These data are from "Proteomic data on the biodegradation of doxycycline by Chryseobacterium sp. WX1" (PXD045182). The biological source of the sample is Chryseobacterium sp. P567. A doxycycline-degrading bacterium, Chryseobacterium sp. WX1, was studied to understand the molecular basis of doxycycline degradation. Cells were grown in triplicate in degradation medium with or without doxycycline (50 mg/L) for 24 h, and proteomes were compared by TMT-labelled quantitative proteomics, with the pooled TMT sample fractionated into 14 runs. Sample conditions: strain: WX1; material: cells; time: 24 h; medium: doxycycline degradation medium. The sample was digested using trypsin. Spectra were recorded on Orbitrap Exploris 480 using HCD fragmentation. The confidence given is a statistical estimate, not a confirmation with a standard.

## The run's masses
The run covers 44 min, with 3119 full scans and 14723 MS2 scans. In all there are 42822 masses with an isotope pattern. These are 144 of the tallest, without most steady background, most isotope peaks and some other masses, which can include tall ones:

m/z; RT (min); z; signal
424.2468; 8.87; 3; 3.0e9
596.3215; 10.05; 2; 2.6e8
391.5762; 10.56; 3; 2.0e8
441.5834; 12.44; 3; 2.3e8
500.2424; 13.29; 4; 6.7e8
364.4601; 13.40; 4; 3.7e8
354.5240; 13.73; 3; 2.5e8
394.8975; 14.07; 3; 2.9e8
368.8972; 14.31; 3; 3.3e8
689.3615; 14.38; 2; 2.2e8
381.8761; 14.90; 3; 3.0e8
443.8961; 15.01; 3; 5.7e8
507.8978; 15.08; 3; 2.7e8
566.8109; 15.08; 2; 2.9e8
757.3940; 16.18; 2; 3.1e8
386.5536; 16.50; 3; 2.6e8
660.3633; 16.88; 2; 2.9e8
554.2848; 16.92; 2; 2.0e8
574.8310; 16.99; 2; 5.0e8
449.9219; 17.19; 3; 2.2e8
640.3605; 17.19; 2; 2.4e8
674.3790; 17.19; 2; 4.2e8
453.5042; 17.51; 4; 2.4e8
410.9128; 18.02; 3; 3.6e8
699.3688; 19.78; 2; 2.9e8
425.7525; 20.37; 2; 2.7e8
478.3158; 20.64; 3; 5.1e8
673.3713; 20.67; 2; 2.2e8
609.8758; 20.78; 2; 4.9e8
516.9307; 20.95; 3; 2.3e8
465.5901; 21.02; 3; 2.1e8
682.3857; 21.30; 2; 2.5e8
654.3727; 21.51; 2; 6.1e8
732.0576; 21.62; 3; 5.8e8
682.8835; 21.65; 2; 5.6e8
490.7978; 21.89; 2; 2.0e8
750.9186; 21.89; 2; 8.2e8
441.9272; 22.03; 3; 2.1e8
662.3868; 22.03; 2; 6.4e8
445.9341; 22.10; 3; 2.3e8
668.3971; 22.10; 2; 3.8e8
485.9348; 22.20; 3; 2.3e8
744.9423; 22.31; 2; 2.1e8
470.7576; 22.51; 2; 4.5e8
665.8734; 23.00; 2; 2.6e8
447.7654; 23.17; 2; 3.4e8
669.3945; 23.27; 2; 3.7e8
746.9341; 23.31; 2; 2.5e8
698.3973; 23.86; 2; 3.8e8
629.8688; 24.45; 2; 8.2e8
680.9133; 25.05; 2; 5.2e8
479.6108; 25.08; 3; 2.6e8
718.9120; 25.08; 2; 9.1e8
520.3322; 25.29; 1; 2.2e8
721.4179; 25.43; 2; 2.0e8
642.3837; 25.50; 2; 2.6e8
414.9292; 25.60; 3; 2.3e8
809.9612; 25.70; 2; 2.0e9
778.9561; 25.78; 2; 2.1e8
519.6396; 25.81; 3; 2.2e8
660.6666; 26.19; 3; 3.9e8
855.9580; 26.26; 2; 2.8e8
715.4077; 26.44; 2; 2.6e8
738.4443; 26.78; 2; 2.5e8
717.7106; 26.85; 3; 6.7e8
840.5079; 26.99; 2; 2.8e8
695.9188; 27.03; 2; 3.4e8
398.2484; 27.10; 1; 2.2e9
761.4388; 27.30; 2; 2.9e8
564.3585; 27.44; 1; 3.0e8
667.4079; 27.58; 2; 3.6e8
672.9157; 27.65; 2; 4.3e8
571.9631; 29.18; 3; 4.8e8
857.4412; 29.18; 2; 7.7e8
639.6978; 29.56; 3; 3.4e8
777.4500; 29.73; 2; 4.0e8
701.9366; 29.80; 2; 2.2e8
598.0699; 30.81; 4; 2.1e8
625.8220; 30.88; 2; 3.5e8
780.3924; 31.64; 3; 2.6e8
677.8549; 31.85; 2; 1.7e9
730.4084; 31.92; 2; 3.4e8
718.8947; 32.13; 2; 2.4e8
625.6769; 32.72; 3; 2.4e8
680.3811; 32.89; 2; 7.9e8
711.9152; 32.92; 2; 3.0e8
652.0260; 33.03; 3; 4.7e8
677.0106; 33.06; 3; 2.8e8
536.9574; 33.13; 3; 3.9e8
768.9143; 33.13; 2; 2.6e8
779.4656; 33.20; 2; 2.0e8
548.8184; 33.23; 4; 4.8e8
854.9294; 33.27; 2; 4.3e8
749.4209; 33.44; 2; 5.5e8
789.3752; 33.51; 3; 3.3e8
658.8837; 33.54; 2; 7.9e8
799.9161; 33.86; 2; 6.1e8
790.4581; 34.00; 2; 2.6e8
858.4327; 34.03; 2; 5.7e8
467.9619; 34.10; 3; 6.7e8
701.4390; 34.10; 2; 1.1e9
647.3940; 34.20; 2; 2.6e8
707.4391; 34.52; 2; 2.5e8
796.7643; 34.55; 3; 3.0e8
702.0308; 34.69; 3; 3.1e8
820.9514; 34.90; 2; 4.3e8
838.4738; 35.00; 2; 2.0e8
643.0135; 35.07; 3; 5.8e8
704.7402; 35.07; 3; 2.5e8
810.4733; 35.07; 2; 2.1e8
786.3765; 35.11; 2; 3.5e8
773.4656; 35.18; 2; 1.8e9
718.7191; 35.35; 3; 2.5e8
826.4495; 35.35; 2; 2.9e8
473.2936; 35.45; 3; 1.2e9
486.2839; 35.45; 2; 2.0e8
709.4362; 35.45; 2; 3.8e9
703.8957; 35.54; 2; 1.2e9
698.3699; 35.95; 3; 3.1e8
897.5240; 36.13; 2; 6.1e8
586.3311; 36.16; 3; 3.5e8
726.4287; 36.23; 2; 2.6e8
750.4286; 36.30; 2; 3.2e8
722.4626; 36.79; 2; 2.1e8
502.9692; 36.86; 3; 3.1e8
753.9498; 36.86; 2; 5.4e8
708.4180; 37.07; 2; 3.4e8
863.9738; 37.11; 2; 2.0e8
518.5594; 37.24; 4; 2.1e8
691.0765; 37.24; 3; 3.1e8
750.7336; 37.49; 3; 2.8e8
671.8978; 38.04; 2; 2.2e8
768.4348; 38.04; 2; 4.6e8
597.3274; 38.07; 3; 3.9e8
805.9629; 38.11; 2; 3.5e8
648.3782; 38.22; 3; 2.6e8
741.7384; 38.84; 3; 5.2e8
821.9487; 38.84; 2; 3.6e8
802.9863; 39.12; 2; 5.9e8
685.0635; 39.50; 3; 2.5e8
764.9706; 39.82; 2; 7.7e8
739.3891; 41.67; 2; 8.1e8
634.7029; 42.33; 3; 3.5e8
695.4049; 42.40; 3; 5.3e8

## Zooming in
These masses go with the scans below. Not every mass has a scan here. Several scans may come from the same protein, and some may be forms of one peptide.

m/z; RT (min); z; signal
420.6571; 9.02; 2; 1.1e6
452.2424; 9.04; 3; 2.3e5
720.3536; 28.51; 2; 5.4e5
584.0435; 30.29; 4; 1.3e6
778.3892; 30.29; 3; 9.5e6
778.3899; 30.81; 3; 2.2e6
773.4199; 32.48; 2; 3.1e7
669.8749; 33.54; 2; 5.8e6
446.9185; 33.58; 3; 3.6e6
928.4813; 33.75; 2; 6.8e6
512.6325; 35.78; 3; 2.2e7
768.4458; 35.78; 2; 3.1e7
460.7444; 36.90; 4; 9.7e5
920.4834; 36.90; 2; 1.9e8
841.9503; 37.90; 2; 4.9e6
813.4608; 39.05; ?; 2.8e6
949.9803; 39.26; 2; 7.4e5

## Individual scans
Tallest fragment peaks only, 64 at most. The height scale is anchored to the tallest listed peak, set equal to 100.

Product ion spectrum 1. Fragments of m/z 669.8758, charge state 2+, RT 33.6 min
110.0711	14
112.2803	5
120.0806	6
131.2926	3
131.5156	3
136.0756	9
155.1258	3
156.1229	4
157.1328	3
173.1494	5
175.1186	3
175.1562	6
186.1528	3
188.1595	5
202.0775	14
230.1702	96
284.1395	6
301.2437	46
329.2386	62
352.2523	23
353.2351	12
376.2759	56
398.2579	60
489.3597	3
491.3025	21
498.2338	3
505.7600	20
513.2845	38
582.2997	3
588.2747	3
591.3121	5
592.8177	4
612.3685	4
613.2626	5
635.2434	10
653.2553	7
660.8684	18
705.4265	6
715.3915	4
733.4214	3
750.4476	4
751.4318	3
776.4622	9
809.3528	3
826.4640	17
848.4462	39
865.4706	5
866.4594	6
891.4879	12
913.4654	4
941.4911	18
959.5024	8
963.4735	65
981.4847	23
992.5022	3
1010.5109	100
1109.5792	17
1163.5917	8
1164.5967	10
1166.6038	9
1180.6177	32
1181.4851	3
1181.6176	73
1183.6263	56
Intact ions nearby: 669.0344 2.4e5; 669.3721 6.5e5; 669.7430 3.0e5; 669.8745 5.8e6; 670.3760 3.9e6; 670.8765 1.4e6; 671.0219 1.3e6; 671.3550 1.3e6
Matches:
1. (tmt)-VPWVDDK(tmt) with a sodium ion in place of a proton (+21.982 Da); the site is not settled (90%)
Protein: Glutamate dehydrogenase (EU348_18330, A0A411DRP5, Chryseobacterium indologenes)
Assigned peaks:
110.0711	14	?
112.2803	5	?
120.0806	6	?
131.2926	3	?
131.5156	3	?
136.0756	9	?
155.1258	3	?
156.1229	4	?
157.1328	3	?
173.1494	5	?
175.1186	3	?
175.1562	6	?
186.1528	3	?
188.1595	5	?
202.0775	14	?
230.1702	96	cleaved tag
284.1395	6	?
301.2437	46	a1
329.2386	62	b1
352.2523	23	?
353.2351	12	?
376.2759	56	y1
398.2579	60	?
489.3597	3	?
491.3025	21	y2
498.2338	3	?
505.7600	20	y6++
513.2845	38	?
582.2997	3	?
588.2747	3	?
591.3121	5	?
592.8177	4	?
612.3685	4	b3
613.2626	5	?
635.2434	10	internal PWVD(na)D
653.2553	7	?
660.8684	18	precursor-H2O++
705.4265	6	?
715.3915	4	?
733.4214	3	?
750.4476	4	?
751.4318	3	?
776.4622	9	?
809.3528	3	?
826.4640	17	?
848.4462	39	b5
865.4706	5	?
866.4594	6	?
891.4879	12	?
913.4654	4	y5
941.4911	18	?
959.5024	8	?
963.4735	65	b6
981.4847	23	?
992.5022	3	y6-H2O
1010.5109	100	y6
1109.5792	17	?
1163.5917	8	?
1164.5967	10	?
1166.6038	9	?
1180.6177	32	?
1181.4851	3	?
1181.6176	73	?
1183.6263	56	?

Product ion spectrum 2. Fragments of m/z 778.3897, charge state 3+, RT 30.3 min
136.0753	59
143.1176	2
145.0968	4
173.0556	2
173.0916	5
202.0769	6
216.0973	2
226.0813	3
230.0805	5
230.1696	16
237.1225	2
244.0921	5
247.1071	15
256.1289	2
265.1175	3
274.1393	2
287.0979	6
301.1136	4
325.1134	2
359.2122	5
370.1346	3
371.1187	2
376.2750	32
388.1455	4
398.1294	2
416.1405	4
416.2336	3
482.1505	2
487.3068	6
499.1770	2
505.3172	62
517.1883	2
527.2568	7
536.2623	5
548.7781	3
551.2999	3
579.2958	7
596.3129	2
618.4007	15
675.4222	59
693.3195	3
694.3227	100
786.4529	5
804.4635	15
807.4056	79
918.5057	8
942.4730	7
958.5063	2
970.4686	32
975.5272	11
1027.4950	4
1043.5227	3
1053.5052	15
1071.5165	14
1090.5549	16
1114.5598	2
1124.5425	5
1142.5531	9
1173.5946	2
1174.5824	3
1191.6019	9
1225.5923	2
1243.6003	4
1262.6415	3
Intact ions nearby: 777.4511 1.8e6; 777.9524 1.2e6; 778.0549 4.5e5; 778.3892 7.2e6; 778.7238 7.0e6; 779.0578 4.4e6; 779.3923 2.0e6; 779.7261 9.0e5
Matches:
1. (tmt)-EGYDIYTATN(deam)GNEGIEK(tmt) (99%)
Protein: Phosphate regulon transcriptional regulatory protein PhoB (EG352_09595, A0A1Z3W3E8, Chryseobacterium indologenes)
Assigned peaks:
136.0753	59	imm(Y)
143.1176	2	?
145.0968	4	internal TA-CO
173.0556	2	internal N(deam)G
173.0916	5	internal TA
202.0769	6	?
216.0973	2	internal NE-CO
226.0813	3	internal NE-H2O
230.0805	5	?
230.1696	16	cleaved tag
237.1225	2	internal YT-CO
244.0921	5	internal NE
247.1071	15	internal YT-H2O
256.1289	2	internal TAT-H2O
265.1175	3	internal YT
274.1393	2	internal TAT
287.0979	6	internal N(deam)GN
301.1136	4	internal GNE
325.1134	2	?
359.2122	5	b1
370.1346	3	?
371.1187	2	?
376.2750	32	y1
388.1455	4	internal TN(deam)GN
398.1294	2	?
416.1405	4	internal N(deam)GNE
416.2336	3	b2
482.1505	2	?
487.3068	6	y2-H2O
499.1770	2	?
505.3172	62	y2
517.1883	2	?
527.2568	7	?
536.2623	5	?
548.7781	3	?
551.2999	3	a3
579.2958	7	b3
596.3129	2	?
618.4007	15	y3
675.4222	59	y4
693.3195	3	?
694.3227	100	b4
786.4529	5	y5-H2O
804.4635	15	y5
807.4056	79	b5
918.5057	8	y6
942.4730	7	a6
958.5063	2	y7-NH3
970.4686	32	b6
975.5272	11	y7
1027.4950	4	?
1043.5227	3	a7
1053.5052	15	b7-H2O
1071.5165	14	b7
1090.5549	16	y8
1114.5598	2	a8
1124.5425	5	b8-H2O
1142.5531	9	b8
1173.5946	2	y9-H2O
1174.5824	3	y9-NH3
1191.6019	9	y9
1225.5923	2	b9-H2O
1243.6003	4	b9
1262.6415	3	y10

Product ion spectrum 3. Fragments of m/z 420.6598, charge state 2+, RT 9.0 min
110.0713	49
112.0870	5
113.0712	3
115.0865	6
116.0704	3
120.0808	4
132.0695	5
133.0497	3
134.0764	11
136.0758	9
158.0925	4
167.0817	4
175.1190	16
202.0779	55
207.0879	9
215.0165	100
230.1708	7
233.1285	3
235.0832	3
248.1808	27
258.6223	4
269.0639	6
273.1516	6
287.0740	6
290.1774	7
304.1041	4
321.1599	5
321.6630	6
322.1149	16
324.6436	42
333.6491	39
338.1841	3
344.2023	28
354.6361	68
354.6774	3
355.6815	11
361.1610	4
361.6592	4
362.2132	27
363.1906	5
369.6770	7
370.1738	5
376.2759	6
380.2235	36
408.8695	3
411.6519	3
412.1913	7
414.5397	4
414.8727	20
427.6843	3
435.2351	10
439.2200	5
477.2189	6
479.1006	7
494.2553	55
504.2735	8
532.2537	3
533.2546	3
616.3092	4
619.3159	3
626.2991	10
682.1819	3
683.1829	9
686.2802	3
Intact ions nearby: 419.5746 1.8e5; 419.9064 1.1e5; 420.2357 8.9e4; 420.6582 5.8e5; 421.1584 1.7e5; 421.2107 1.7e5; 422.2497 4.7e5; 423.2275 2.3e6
Matches: unassigned

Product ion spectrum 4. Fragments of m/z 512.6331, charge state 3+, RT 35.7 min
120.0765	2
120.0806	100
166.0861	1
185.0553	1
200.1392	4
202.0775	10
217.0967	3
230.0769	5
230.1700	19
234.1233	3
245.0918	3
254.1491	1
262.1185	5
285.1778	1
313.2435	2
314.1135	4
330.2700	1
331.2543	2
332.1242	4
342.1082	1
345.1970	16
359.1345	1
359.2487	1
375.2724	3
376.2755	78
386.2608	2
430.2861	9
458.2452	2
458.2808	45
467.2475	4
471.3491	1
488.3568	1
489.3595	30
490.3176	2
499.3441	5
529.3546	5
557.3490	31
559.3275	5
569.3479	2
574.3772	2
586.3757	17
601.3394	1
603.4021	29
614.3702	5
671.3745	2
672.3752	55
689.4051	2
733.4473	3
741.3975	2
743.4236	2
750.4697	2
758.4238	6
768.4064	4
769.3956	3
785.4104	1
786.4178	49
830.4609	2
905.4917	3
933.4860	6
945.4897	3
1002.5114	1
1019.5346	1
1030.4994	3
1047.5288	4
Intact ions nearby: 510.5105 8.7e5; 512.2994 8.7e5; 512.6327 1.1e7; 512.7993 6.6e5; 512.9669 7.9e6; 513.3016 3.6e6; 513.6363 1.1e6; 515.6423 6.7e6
Matches:
1. (tmt)-DLVDNFNIK(tmt) (99%)
Protein: Glycosyltransferase (EU348_15770, A0A411DQD9, Chryseobacterium indologenes)
Assigned peaks:
120.0765	2	?
120.0806	100	imm(F)
166.0861	1	?
185.0553	1	?
200.1392	4	?
202.0775	10	?
217.0967	3	?
230.0769	5	internal DN
230.1700	19	cleaved tag
234.1233	3	internal NF-CO
245.0918	3	?
254.1491	1	?
262.1185	5	internal NF
285.1778	1	?
313.2435	2	?
314.1135	4	?
330.2700	1	?
331.2543	2	?
332.1242	4	?
342.1082	1	?
345.1970	16	b1
359.1345	1	?
359.2487	1	y1-NH3
375.2724	3	?
376.2755	78	y1
386.2608	2	?
430.2861	9	a2
458.2452	2	?
458.2808	45	b2
467.2475	4	?
471.3491	1	y2-H2O
488.3568	1	?
489.3595	30	y2
490.3176	2	?
499.3441	5	?
529.3546	5	a3
557.3490	31	b3
559.3275	5	?
569.3479	2	?
574.3772	2	?
586.3757	17	y3-NH3
601.3394	1	?
603.4021	29	y3
614.3702	5	?
671.3745	2	?
672.3752	55	b4
689.4051	2	?
733.4473	3	y4-NH3
741.3975	2	?
743.4236	2	?
750.4697	2	y4
758.4238	6	a5
768.4064	4	b5-H2O
769.3956	3	b5-NH3
785.4104	1	?
786.4178	49	b5
830.4609	2	?
905.4917	3	a6
933.4860	6	b6
945.4897	3	?
1002.5114	1	?
1019.5346	1	a7
1030.4994	3	b7-NH3
1047.5288	4	b7

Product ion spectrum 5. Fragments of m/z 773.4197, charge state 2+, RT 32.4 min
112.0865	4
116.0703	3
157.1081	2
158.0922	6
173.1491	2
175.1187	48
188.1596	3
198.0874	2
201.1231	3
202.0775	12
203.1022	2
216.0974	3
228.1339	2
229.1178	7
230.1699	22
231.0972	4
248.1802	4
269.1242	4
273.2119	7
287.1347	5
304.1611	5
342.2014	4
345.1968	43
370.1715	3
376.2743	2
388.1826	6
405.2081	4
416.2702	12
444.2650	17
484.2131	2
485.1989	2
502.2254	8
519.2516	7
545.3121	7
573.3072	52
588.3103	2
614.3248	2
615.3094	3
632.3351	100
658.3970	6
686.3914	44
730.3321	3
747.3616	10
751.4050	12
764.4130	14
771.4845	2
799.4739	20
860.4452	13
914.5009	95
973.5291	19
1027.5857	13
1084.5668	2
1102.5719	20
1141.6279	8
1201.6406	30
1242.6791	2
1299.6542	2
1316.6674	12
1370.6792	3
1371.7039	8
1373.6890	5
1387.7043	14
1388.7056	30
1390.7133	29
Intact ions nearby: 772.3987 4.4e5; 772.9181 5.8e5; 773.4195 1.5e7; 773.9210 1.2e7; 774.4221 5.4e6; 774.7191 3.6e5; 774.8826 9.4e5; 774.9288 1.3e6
Matches:
1. (tmt)-DVEIIDINTER (99%)
Protein: Glycosyltransferase (EU348_15770, A0A411DQD9, Chryseobacterium indologenes)
Assigned peaks:
112.0865	4	imm(R-NH3)
116.0703	3	?
157.1081	2	y1-H2O
158.0922	6	y1-NH3
173.1491	2	?
175.1187	48	y1
188.1596	3	?
198.0874	2	internal NT-H2O
201.1231	3	internal VE-CO
202.0775	12	?
203.1022	2	internal TE-CO
216.0974	3	internal NT
228.1339	2	internal IN
229.1178	7	internal VE
230.1699	22	cleaved tag
231.0972	4	internal TE
248.1802	4	?
269.1242	4	?
273.2119	7	?
287.1347	5	y2-NH3
304.1611	5	y2
342.2014	4	internal VEI
345.1968	43	b1
370.1715	3	?
376.2743	2	?
388.1826	6	y3-NH3
405.2081	4	y3
416.2702	12	a2
444.2650	17	b2
484.2131	2	?
485.1989	2	?
502.2254	8	y4-NH3
519.2516	7	y4
545.3121	7	a3
573.3072	52	b3
588.3103	2	?
614.3248	2	y5-H2O
615.3094	3	y5-NH3
632.3351	100	y5
658.3970	6	a4
686.3914	44	b4
730.3321	3	y6-NH3
747.3616	10	y6
751.4050	12	?
764.4130	14	precursor-H2O++
771.4845	2	a5
799.4739	20	b5
860.4452	13	y7
914.5009	95	b6
973.5291	19	y8
1027.5857	13	b7
1084.5668	2	y9-H2O
1102.5719	20	y9
1141.6279	8	b8
1201.6406	30	y10
1242.6791	2	b9
1299.6542	2	?
1316.6674	12	?
1370.6792	3	?
1371.7039	8	?
1373.6890	5	?
1387.7043	14	?
1388.7056	30	?
1390.7133	29	?

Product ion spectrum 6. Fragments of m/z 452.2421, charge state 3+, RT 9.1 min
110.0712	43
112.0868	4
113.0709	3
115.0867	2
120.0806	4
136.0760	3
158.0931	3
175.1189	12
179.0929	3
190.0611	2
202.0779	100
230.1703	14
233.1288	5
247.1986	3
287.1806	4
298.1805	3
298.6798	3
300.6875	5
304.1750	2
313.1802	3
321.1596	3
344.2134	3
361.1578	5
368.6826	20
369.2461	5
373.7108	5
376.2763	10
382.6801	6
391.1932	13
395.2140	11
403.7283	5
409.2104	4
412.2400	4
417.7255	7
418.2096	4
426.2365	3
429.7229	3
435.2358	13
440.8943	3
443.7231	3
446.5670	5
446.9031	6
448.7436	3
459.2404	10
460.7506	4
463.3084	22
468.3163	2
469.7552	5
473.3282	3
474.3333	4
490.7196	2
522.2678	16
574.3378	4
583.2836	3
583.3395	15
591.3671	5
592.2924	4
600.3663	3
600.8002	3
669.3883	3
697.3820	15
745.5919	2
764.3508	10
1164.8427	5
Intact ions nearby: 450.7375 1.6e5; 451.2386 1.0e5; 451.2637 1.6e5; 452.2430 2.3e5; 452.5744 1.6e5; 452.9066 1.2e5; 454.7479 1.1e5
Matches: unidentified

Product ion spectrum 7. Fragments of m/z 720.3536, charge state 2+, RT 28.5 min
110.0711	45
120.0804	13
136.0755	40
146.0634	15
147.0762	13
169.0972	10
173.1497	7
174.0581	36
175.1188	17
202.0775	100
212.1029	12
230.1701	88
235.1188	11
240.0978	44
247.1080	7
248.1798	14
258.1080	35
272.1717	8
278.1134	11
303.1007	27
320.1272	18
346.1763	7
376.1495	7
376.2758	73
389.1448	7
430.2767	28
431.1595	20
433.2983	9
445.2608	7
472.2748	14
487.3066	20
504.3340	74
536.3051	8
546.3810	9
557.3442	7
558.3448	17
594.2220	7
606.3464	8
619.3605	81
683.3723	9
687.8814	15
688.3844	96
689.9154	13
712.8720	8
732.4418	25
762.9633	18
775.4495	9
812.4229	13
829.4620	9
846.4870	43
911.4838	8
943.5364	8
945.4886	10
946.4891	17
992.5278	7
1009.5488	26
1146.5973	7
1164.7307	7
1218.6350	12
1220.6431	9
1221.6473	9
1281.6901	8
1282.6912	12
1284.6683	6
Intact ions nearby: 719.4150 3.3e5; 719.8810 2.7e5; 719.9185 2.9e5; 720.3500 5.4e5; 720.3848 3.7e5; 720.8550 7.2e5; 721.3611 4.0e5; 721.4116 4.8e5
Matches:
1. (ac)-MEQYNIDQK(tmt) (99%)
Protein: Glutamate dehydrogenase (EU348_18330, A0A411DRP5, Chryseobacterium indologenes)
Assigned peaks:
110.0711	45	?
120.0804	13	?
136.0755	40	imm(Y)
146.0634	15	a1
147.0762	13	?
169.0972	10	?
173.1497	7	?
174.0581	36	b1
175.1188	17	?
202.0775	100	?
212.1029	12	?
230.1701	88	cleaved tag
235.1188	11	?
240.0978	44	?
247.1080	7	?
248.1798	14	?
258.1080	35	?
272.1717	8	?
278.1134	11	?
303.1007	27	b2
320.1272	18	?
346.1763	7	?
376.1495	7	?
376.2758	73	y1
389.1448	7	?
430.2767	28	?
431.1595	20	b3
433.2983	9	?
445.2608	7	?
472.2748	14	?
487.3066	20	y2-NH3
504.3340	74	y2
536.3051	8	?
546.3810	9	?
557.3442	7	?
558.3448	17	?
594.2220	7	b4
606.3464	8	?
619.3605	81	y3
683.3723	9	?
687.8814	15	?
688.3844	96	?
689.9154	13	?
712.8720	8	?
732.4418	25	y4
762.9633	18	?
775.4495	9	?
812.4229	13	?
829.4620	9	y5-NH3
846.4870	43	y5
911.4838	8	?
943.5364	8	?
945.4886	10	?
946.4891	17	?
992.5278	7	y6-NH3
1009.5488	26	y6
1146.5973	7	?
1164.7307	7	?
1218.6350	12	?
1220.6431	9	?
1221.6473	9	?
1281.6901	8	?
1282.6912	12	?
1284.6683	6	?

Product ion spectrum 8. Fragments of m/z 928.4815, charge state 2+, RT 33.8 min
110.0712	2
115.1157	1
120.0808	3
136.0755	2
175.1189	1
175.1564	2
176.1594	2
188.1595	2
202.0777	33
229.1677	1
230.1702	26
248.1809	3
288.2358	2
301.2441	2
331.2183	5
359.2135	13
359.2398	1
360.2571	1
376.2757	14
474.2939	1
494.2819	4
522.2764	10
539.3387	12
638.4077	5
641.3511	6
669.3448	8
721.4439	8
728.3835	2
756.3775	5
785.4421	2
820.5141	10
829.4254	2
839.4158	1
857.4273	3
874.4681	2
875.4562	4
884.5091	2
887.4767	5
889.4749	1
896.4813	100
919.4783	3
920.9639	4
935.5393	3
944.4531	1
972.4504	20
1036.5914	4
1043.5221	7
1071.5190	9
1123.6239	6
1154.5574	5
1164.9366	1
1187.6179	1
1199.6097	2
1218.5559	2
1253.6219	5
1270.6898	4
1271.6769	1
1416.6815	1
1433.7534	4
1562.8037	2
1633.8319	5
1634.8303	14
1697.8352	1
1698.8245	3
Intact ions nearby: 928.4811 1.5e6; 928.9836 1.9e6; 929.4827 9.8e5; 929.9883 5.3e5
Matches:
1. (tmt)-EYFSTDVM(ox)VYK(tmt) (99%)
Protein: Small ribosomal subunit protein uS9 (rpsI, A0A1Z3W564, Chryseobacterium indologenes)
Assigned peaks:
110.0712	2	?
115.1157	1	?
120.0808	3	imm(F)
136.0755	2	imm(Y)
175.1189	1	?
175.1564	2	?
176.1594	2	?
188.1595	2	?
202.0777	33	?
229.1677	1	?
230.1702	26	cleaved tag
248.1809	3	?
288.2358	2	?
301.2441	2	?
331.2183	5	a1
359.2135	13	b1
359.2398	1	?
360.2571	1	?
376.2757	14	y1
474.2939	1	?
494.2819	4	a2
522.2764	10	b2
539.3387	12	y2
638.4077	5	y3
641.3511	6	a3
669.3448	8	b3
721.4439	8	y4-CH4SO
728.3835	2	a4
756.3775	5	b4
785.4421	2	y4
820.5141	10	y5-CH4SO
829.4254	2	a5
839.4158	1	b5-H2O
857.4273	3	b5
874.4681	2	?
875.4562	4	?
884.5091	2	y5
887.4767	5	?
889.4749	1	?
896.4813	100	precursor-CH4SO++
919.4783	3	precursor-H2O++
920.9639	4	?
935.5393	3	y6-CH4SO
944.4531	1	a6
972.4504	20	b6
1036.5914	4	y7-CH4SO
1043.5221	7	a7
1071.5190	9	b7
1123.6239	6	y8-CH4SO
1154.5574	5	b8-CH4SO
1164.9366	1	?
1187.6179	1	y8
1199.6097	2	?
1218.5559	2	b8
1253.6219	5	b9-CH4SO
1270.6898	4	y9-CH4SO
1271.6769	1	?
1416.6815	1	b10-CH4SO
1433.7534	4	y10-CH4SO
1562.8037	2	?
1633.8319	5	?
1634.8303	14	?
1697.8352	1	?
1698.8245	3	?

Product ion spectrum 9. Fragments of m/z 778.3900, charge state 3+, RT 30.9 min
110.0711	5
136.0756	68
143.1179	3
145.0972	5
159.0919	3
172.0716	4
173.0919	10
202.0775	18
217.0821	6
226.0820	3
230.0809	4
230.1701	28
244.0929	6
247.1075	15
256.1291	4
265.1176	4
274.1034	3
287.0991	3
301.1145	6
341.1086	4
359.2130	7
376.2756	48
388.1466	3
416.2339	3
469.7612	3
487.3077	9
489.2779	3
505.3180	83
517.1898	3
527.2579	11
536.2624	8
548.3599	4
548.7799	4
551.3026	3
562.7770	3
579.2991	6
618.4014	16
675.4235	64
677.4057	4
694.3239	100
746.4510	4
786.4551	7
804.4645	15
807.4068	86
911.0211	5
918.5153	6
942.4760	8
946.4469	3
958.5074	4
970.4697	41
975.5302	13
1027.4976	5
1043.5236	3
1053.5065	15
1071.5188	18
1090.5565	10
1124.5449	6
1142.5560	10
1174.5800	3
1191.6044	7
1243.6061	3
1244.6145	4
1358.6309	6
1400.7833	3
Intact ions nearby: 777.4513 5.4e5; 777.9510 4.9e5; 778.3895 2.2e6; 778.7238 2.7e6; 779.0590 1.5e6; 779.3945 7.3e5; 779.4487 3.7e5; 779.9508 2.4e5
The same precursor as scan 2. The peaks in common include scan 2's y2, y3, y4, y5, y6, y7, y8 and y9.
Matches:
1. (tmt)-EGYDIYTATN(deam)GNEGIEK(tmt) (99%)
Protein: Phosphate regulon transcriptional regulatory protein PhoB (EG352_09595, A0A1Z3W3E8, Chryseobacterium indologenes)
Assigned peaks:
110.0711	5	?
136.0756	68	imm(Y)
143.1179	3	?
145.0972	5	internal TA-CO
159.0919	3	?
172.0716	4	internal GN
173.0919	10	internal TA
202.0775	18	?
217.0821	6	internal TN(deam)
226.0820	3	internal NE-H2O
230.0809	4	?
230.1701	28	cleaved tag
244.0929	6	internal NE
247.1075	15	internal YT-H2O
256.1291	4	?
265.1176	4	internal YT
274.1034	3	internal TN(deam)G
287.0991	3	internal N(deam)GN
301.1145	6	internal GNE
341.1086	4	?
359.2130	7	b1
376.2756	48	y1
388.1466	3	internal TN(deam)GN
416.2339	3	b2
469.7612	3	?
487.3077	9	y2-H2O
489.2779	3	?
505.3180	83	y2
517.1898	3	?
527.2579	11	?
536.2624	8	?
548.3599	4	?
548.7799	4	?
551.3026	3	a3
562.7770	3	?
579.2991	6	b3
618.4014	16	y3
675.4235	64	y4
677.4057	4	?
694.3239	100	b4
746.4510	4	?
786.4551	7	y5-H2O
804.4645	15	y5
807.4068	86	b5
911.0211	5	?
918.5153	6	y6
942.4760	8	a6
946.4469	3	?
958.5074	4	y7-NH3
970.4697	41	b6
975.5302	13	y7
1027.4976	5	?
1043.5236	3	a7
1053.5065	15	b7-H2O
1071.5188	18	b7
1090.5565	10	y8
1124.5449	6	b8-H2O
1142.5560	10	b8
1174.5800	3	y9-NH3
1191.6044	7	y9
1243.6061	3	b9
1244.6145	4	b9 iso1
1358.6309	6	b10
1400.7833	3	?

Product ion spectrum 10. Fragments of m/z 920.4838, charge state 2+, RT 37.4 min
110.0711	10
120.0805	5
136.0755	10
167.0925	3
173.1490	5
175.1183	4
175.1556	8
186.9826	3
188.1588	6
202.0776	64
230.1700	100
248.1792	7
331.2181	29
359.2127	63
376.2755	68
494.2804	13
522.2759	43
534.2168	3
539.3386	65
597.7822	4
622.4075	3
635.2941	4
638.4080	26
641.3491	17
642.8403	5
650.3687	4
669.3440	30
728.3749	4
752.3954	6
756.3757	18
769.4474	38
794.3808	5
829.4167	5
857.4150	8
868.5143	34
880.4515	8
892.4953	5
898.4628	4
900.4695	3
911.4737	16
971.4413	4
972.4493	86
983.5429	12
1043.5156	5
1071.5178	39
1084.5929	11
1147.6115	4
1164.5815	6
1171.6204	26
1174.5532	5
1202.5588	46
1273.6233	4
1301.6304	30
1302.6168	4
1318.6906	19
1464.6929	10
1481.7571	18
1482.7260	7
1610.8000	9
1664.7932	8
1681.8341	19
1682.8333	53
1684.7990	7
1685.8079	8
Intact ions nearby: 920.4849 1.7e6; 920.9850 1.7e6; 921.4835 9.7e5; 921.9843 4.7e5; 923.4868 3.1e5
Relative to scan 8, the neutral mass is about 16.00 Da lighter. Shared peaks include scan 8's b2, b3, b4, b6, b7, y1, y2 and y3. Moved by the same mass: scan 8's b8 to 1202.5588, y4 to 769.4474, y5 to 868.5143, y8 to 1171.6204.
Matches:
1. (tmt)-EYFSTDVMVYK(tmt) (99%)
Protein: Small ribosomal subunit protein uS9 (rpsI, A0A1Z3W564, Chryseobacterium indologenes)
Assigned peaks:
110.0711	10	?
120.0805	5	imm(F)
136.0755	10	imm(Y)
167.0925	3	?
173.1490	5	?
175.1183	4	?
175.1556	8	?
186.9826	3	?
188.1588	6	?
202.0776	64	?
230.1700	100	cleaved tag
248.1792	7	?
331.2181	29	a1
359.2127	63	b1
376.2755	68	y1
494.2804	13	a2
522.2759	43	b2
534.2168	3	?
539.3386	65	y2
597.7822	4	?
622.4075	3	?
635.2941	4	?
638.4080	26	y3
641.3491	17	a3
642.8403	5	?
650.3687	4	?
669.3440	30	b3
728.3749	4	?
752.3954	6	?
756.3757	18	b4
769.4474	38	y4
794.3808	5	?
829.4167	5	?
857.4150	8	?
868.5143	34	y5
880.4515	8	?
892.4953	5	?
898.4628	4	?
900.4695	3	?
911.4737	16	precursor-H2O++
971.4413	4	?
972.4493	86	b6
983.5429	12	y6
1043.5156	5	?
1071.5178	39	b7
1084.5929	11	y7
1147.6115	4	?
1164.5815	6	?
1171.6204	26	y8
1174.5532	5	?
1202.5588	46	b8
1273.6233	4	?
1301.6304	30	b9
1302.6168	4	?
1318.6906	19	y9
1464.6929	10	b10
1481.7571	18	y10
1482.7260	7	?
1610.8000	9	?
1664.7932	8	?
1681.8341	19	?
1682.8333	53	?
1684.7990	7	?
1685.8079	8	?

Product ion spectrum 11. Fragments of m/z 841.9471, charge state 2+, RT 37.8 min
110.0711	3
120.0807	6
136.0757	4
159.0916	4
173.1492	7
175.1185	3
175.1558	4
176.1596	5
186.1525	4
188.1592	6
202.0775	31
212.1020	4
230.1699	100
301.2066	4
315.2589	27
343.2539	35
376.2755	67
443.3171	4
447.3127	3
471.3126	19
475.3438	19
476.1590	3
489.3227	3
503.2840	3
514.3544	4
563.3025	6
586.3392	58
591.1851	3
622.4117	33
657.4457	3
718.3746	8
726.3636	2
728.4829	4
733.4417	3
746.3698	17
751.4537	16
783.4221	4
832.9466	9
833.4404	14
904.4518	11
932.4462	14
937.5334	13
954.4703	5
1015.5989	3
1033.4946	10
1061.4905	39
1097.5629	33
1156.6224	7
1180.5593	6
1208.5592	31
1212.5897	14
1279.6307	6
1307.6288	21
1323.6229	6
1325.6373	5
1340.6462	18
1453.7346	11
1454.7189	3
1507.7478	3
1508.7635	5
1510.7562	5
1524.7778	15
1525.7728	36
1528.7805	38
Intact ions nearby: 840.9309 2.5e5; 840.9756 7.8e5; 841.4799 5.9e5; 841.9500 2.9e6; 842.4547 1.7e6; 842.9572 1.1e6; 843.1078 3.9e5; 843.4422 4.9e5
Matches:
1. (tmt)-LQDC(cam)WEFVK(tmt) (90%)
Protein: Gfo/Idh/MocA family oxidoreductase (EU348_10150, A0A411DME3, Chryseobacterium indologenes)
Assigned peaks:
110.0711	3	?
120.0807	6	imm(F)
136.0757	4	?
159.0916	4	imm(W)
173.1492	7	?
175.1185	3	?
175.1558	4	?
176.1596	5	?
186.1525	4	?
188.1592	6	?
202.0775	31	?
212.1020	4	?
230.1699	100	cleaved tag
301.2066	4	?
315.2589	27	a1
343.2539	35	b1
376.2755	67	y1
443.3171	4	a2
447.3127	3	?
471.3126	19	b2
475.3438	19	y2
476.1590	3	internal C(cam)WE
489.3227	3	?
503.2840	3	?
514.3544	4	?
563.3025	6	?
586.3392	58	b3
591.1851	3	internal DC(cam)WE
622.4117	33	y3
657.4457	3	?
718.3746	8	a4
726.3636	2	?
728.4829	4	?
733.4417	3	y4-H2O
746.3698	17	b4
751.4537	16	y4
783.4221	4	?
832.9466	9	precursor-H2O++
833.4404	14	precursor-NH3++
904.4518	11	a5
932.4462	14	b5
937.5334	13	y5
954.4703	5	?
1015.5989	3	?
1033.4946	10	a6
1061.4905	39	b6
1097.5629	33	y6
1156.6224	7	?
1180.5593	6	a7
1208.5592	31	b7
1212.5897	14	y7
1279.6307	6	a8
1307.6288	21	b8
1323.6229	6	y8-NH3
1325.6373	5	?
1340.6462	18	y8
1453.7346	11	?
1454.7189	3	?
1507.7478	3	?
1508.7635	5	?
1510.7562	5	?
1524.7778	15	?
1525.7728	36	?
1528.7805	38	?

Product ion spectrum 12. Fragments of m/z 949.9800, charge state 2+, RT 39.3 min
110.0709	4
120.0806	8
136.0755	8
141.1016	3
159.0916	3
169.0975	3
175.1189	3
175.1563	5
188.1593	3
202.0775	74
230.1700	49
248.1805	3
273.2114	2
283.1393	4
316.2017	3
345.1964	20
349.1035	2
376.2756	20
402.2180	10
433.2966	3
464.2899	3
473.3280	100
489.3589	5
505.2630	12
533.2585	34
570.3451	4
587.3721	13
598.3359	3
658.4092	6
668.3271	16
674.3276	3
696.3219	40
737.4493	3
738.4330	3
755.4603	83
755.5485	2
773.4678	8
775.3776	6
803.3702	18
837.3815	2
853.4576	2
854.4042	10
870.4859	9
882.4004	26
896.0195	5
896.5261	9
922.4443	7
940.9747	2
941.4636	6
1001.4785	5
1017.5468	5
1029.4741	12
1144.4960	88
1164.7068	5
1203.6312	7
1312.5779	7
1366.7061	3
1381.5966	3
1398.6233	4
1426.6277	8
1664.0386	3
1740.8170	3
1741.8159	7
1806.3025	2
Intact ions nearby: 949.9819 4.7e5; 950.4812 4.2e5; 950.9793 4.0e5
Matches:
1. (tmt)-N(deam)GMYWFDPANPK(tmt) (99%)
Protein: Glycosyl hydrolase-like 10 domain-containing protein (EG352_05010, A0AAD1DVF5, Chryseobacterium indologenes)
Assigned peaks:
110.0709	4	?
120.0806	8	imm(F)
136.0755	8	imm(Y)
141.1016	3	internal PA-CO
159.0916	3	imm(W)
169.0975	3	internal PA
175.1189	3	?
175.1563	5	?
188.1593	3	?
202.0775	74	?
230.1700	49	cleaved tag
248.1805	3	?
273.2114	2	?
283.1393	4	internal PAN
316.2017	3	?
345.1964	20	b1
349.1035	2	?
376.2756	20	y1
402.2180	10	b2
433.2966	3	?
464.2899	3	?
473.3280	100	y2
489.3589	5	?
505.2630	12	a3
533.2585	34	b3
570.3451	4	y3-NH3
587.3721	13	y3
598.3359	3	?
658.4092	6	y4
668.3271	16	a4
674.3276	3	?
696.3219	40	b4
737.4493	3	?
738.4330	3	y5-NH3
755.4603	83	y5
755.5485	2	?
773.4678	8	?
775.3776	6	?
803.3702	18	?
837.3815	2	?
853.4576	2	y6-NH3
854.4042	10	a5
870.4859	9	y6
882.4004	26	b5
896.0195	5	?
896.5261	9	?
922.4443	7	?
940.9747	2	precursor-H2O++
941.4636	6	precursor-NH3++
1001.4785	5	a6
1017.5468	5	y7
1029.4741	12	b6
1144.4960	88	b7
1164.7068	5	?
1203.6312	7	y8
1312.5779	7	b9
1366.7061	3	y9
1381.5966	3	?
1398.6233	4	?
1426.6277	8	b10
1664.0386	3	?
1740.8170	3	?
1741.8159	7	?
1806.3025	2	?

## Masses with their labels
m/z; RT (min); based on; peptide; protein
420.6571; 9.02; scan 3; unlabelled; -
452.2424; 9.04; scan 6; unlabelled; -
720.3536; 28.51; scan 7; (ac)-MEQYNIDQK(tmt); Glutamate dehydrogenase (A0A411DRP5)
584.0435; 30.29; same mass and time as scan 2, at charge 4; (tmt)-EGYDIYTATN(deam)GNEGIEK(tmt); Phosphate regulon transcriptional regulatory protein PhoB (A0A1Z3W3E8)
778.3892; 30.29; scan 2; (tmt)-EGYDIYTATN(deam)GNEGIEK(tmt); Phosphate regulon transcriptional regulatory protein PhoB (A0A1Z3W3E8)
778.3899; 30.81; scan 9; (tmt)-EGYDIYTATN(deam)GNEGIEK(tmt); Phosphate regulon transcriptional regulatory protein PhoB (A0A1Z3W3E8)
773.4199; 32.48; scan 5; (tmt)-DVEIIDINTER; Glycosyltransferase (A0A411DQD9)
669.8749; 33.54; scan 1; (tmt)-VPWVDDK(tmt) with a sodium ion in place of a proton (+21.982 Da) (unlocalised); Glutamate dehydrogenase (A0A411DRP5)
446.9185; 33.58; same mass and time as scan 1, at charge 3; (tmt)-VPWVDDK(tmt) and a sodium ion in place of a proton (+21.982 Da), position not fixed by the fragments; Glutamate dehydrogenase (A0A411DRP5)
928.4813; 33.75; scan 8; (tmt)-EYFSTDVM(ox)VYK(tmt); rpsI
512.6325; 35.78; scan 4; (tmt)-DLVDNFNIK(tmt); Glycosyltransferase (A0A411DQD9)
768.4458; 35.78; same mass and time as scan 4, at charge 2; (tmt)-DLVDNFNIK(tmt); Glycosyltransferase (A0A411DQD9)
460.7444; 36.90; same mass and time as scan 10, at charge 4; (tmt)-EYFSTDVMVYK(tmt); rpsI
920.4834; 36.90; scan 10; (tmt)-EYFSTDVMVYK(tmt); rpsI
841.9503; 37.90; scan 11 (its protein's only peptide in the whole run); (tmt)-LQDC(cam)WEFVK(tmt); Gfo/Idh/MocA family oxidoreductase (A0A411DME3) (rests on one peptide)
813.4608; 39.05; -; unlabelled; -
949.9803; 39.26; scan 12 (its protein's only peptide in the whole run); (tmt)-N(deam)GMYWFDPANPK(tmt); Glycosyl hydrolase-like 10 domain-containing protein (A0AAD1DVF5) (rests on one peptide)

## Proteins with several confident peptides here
- Scans 1 and 7: 2 peptides of Glutamate dehydrogenase (EU348_18330, A0A411DRP5, Chryseobacterium indologenes). These scans cover residues 1-9 and 68-74 of its 452 residues.
- Scans 4 and 5: 2 peptides of Glycosyltransferase (EU348_15770, A0A411DQD9, Chryseobacterium indologenes). These scans cover residues 54-64 and 147-155 of its 360 residues.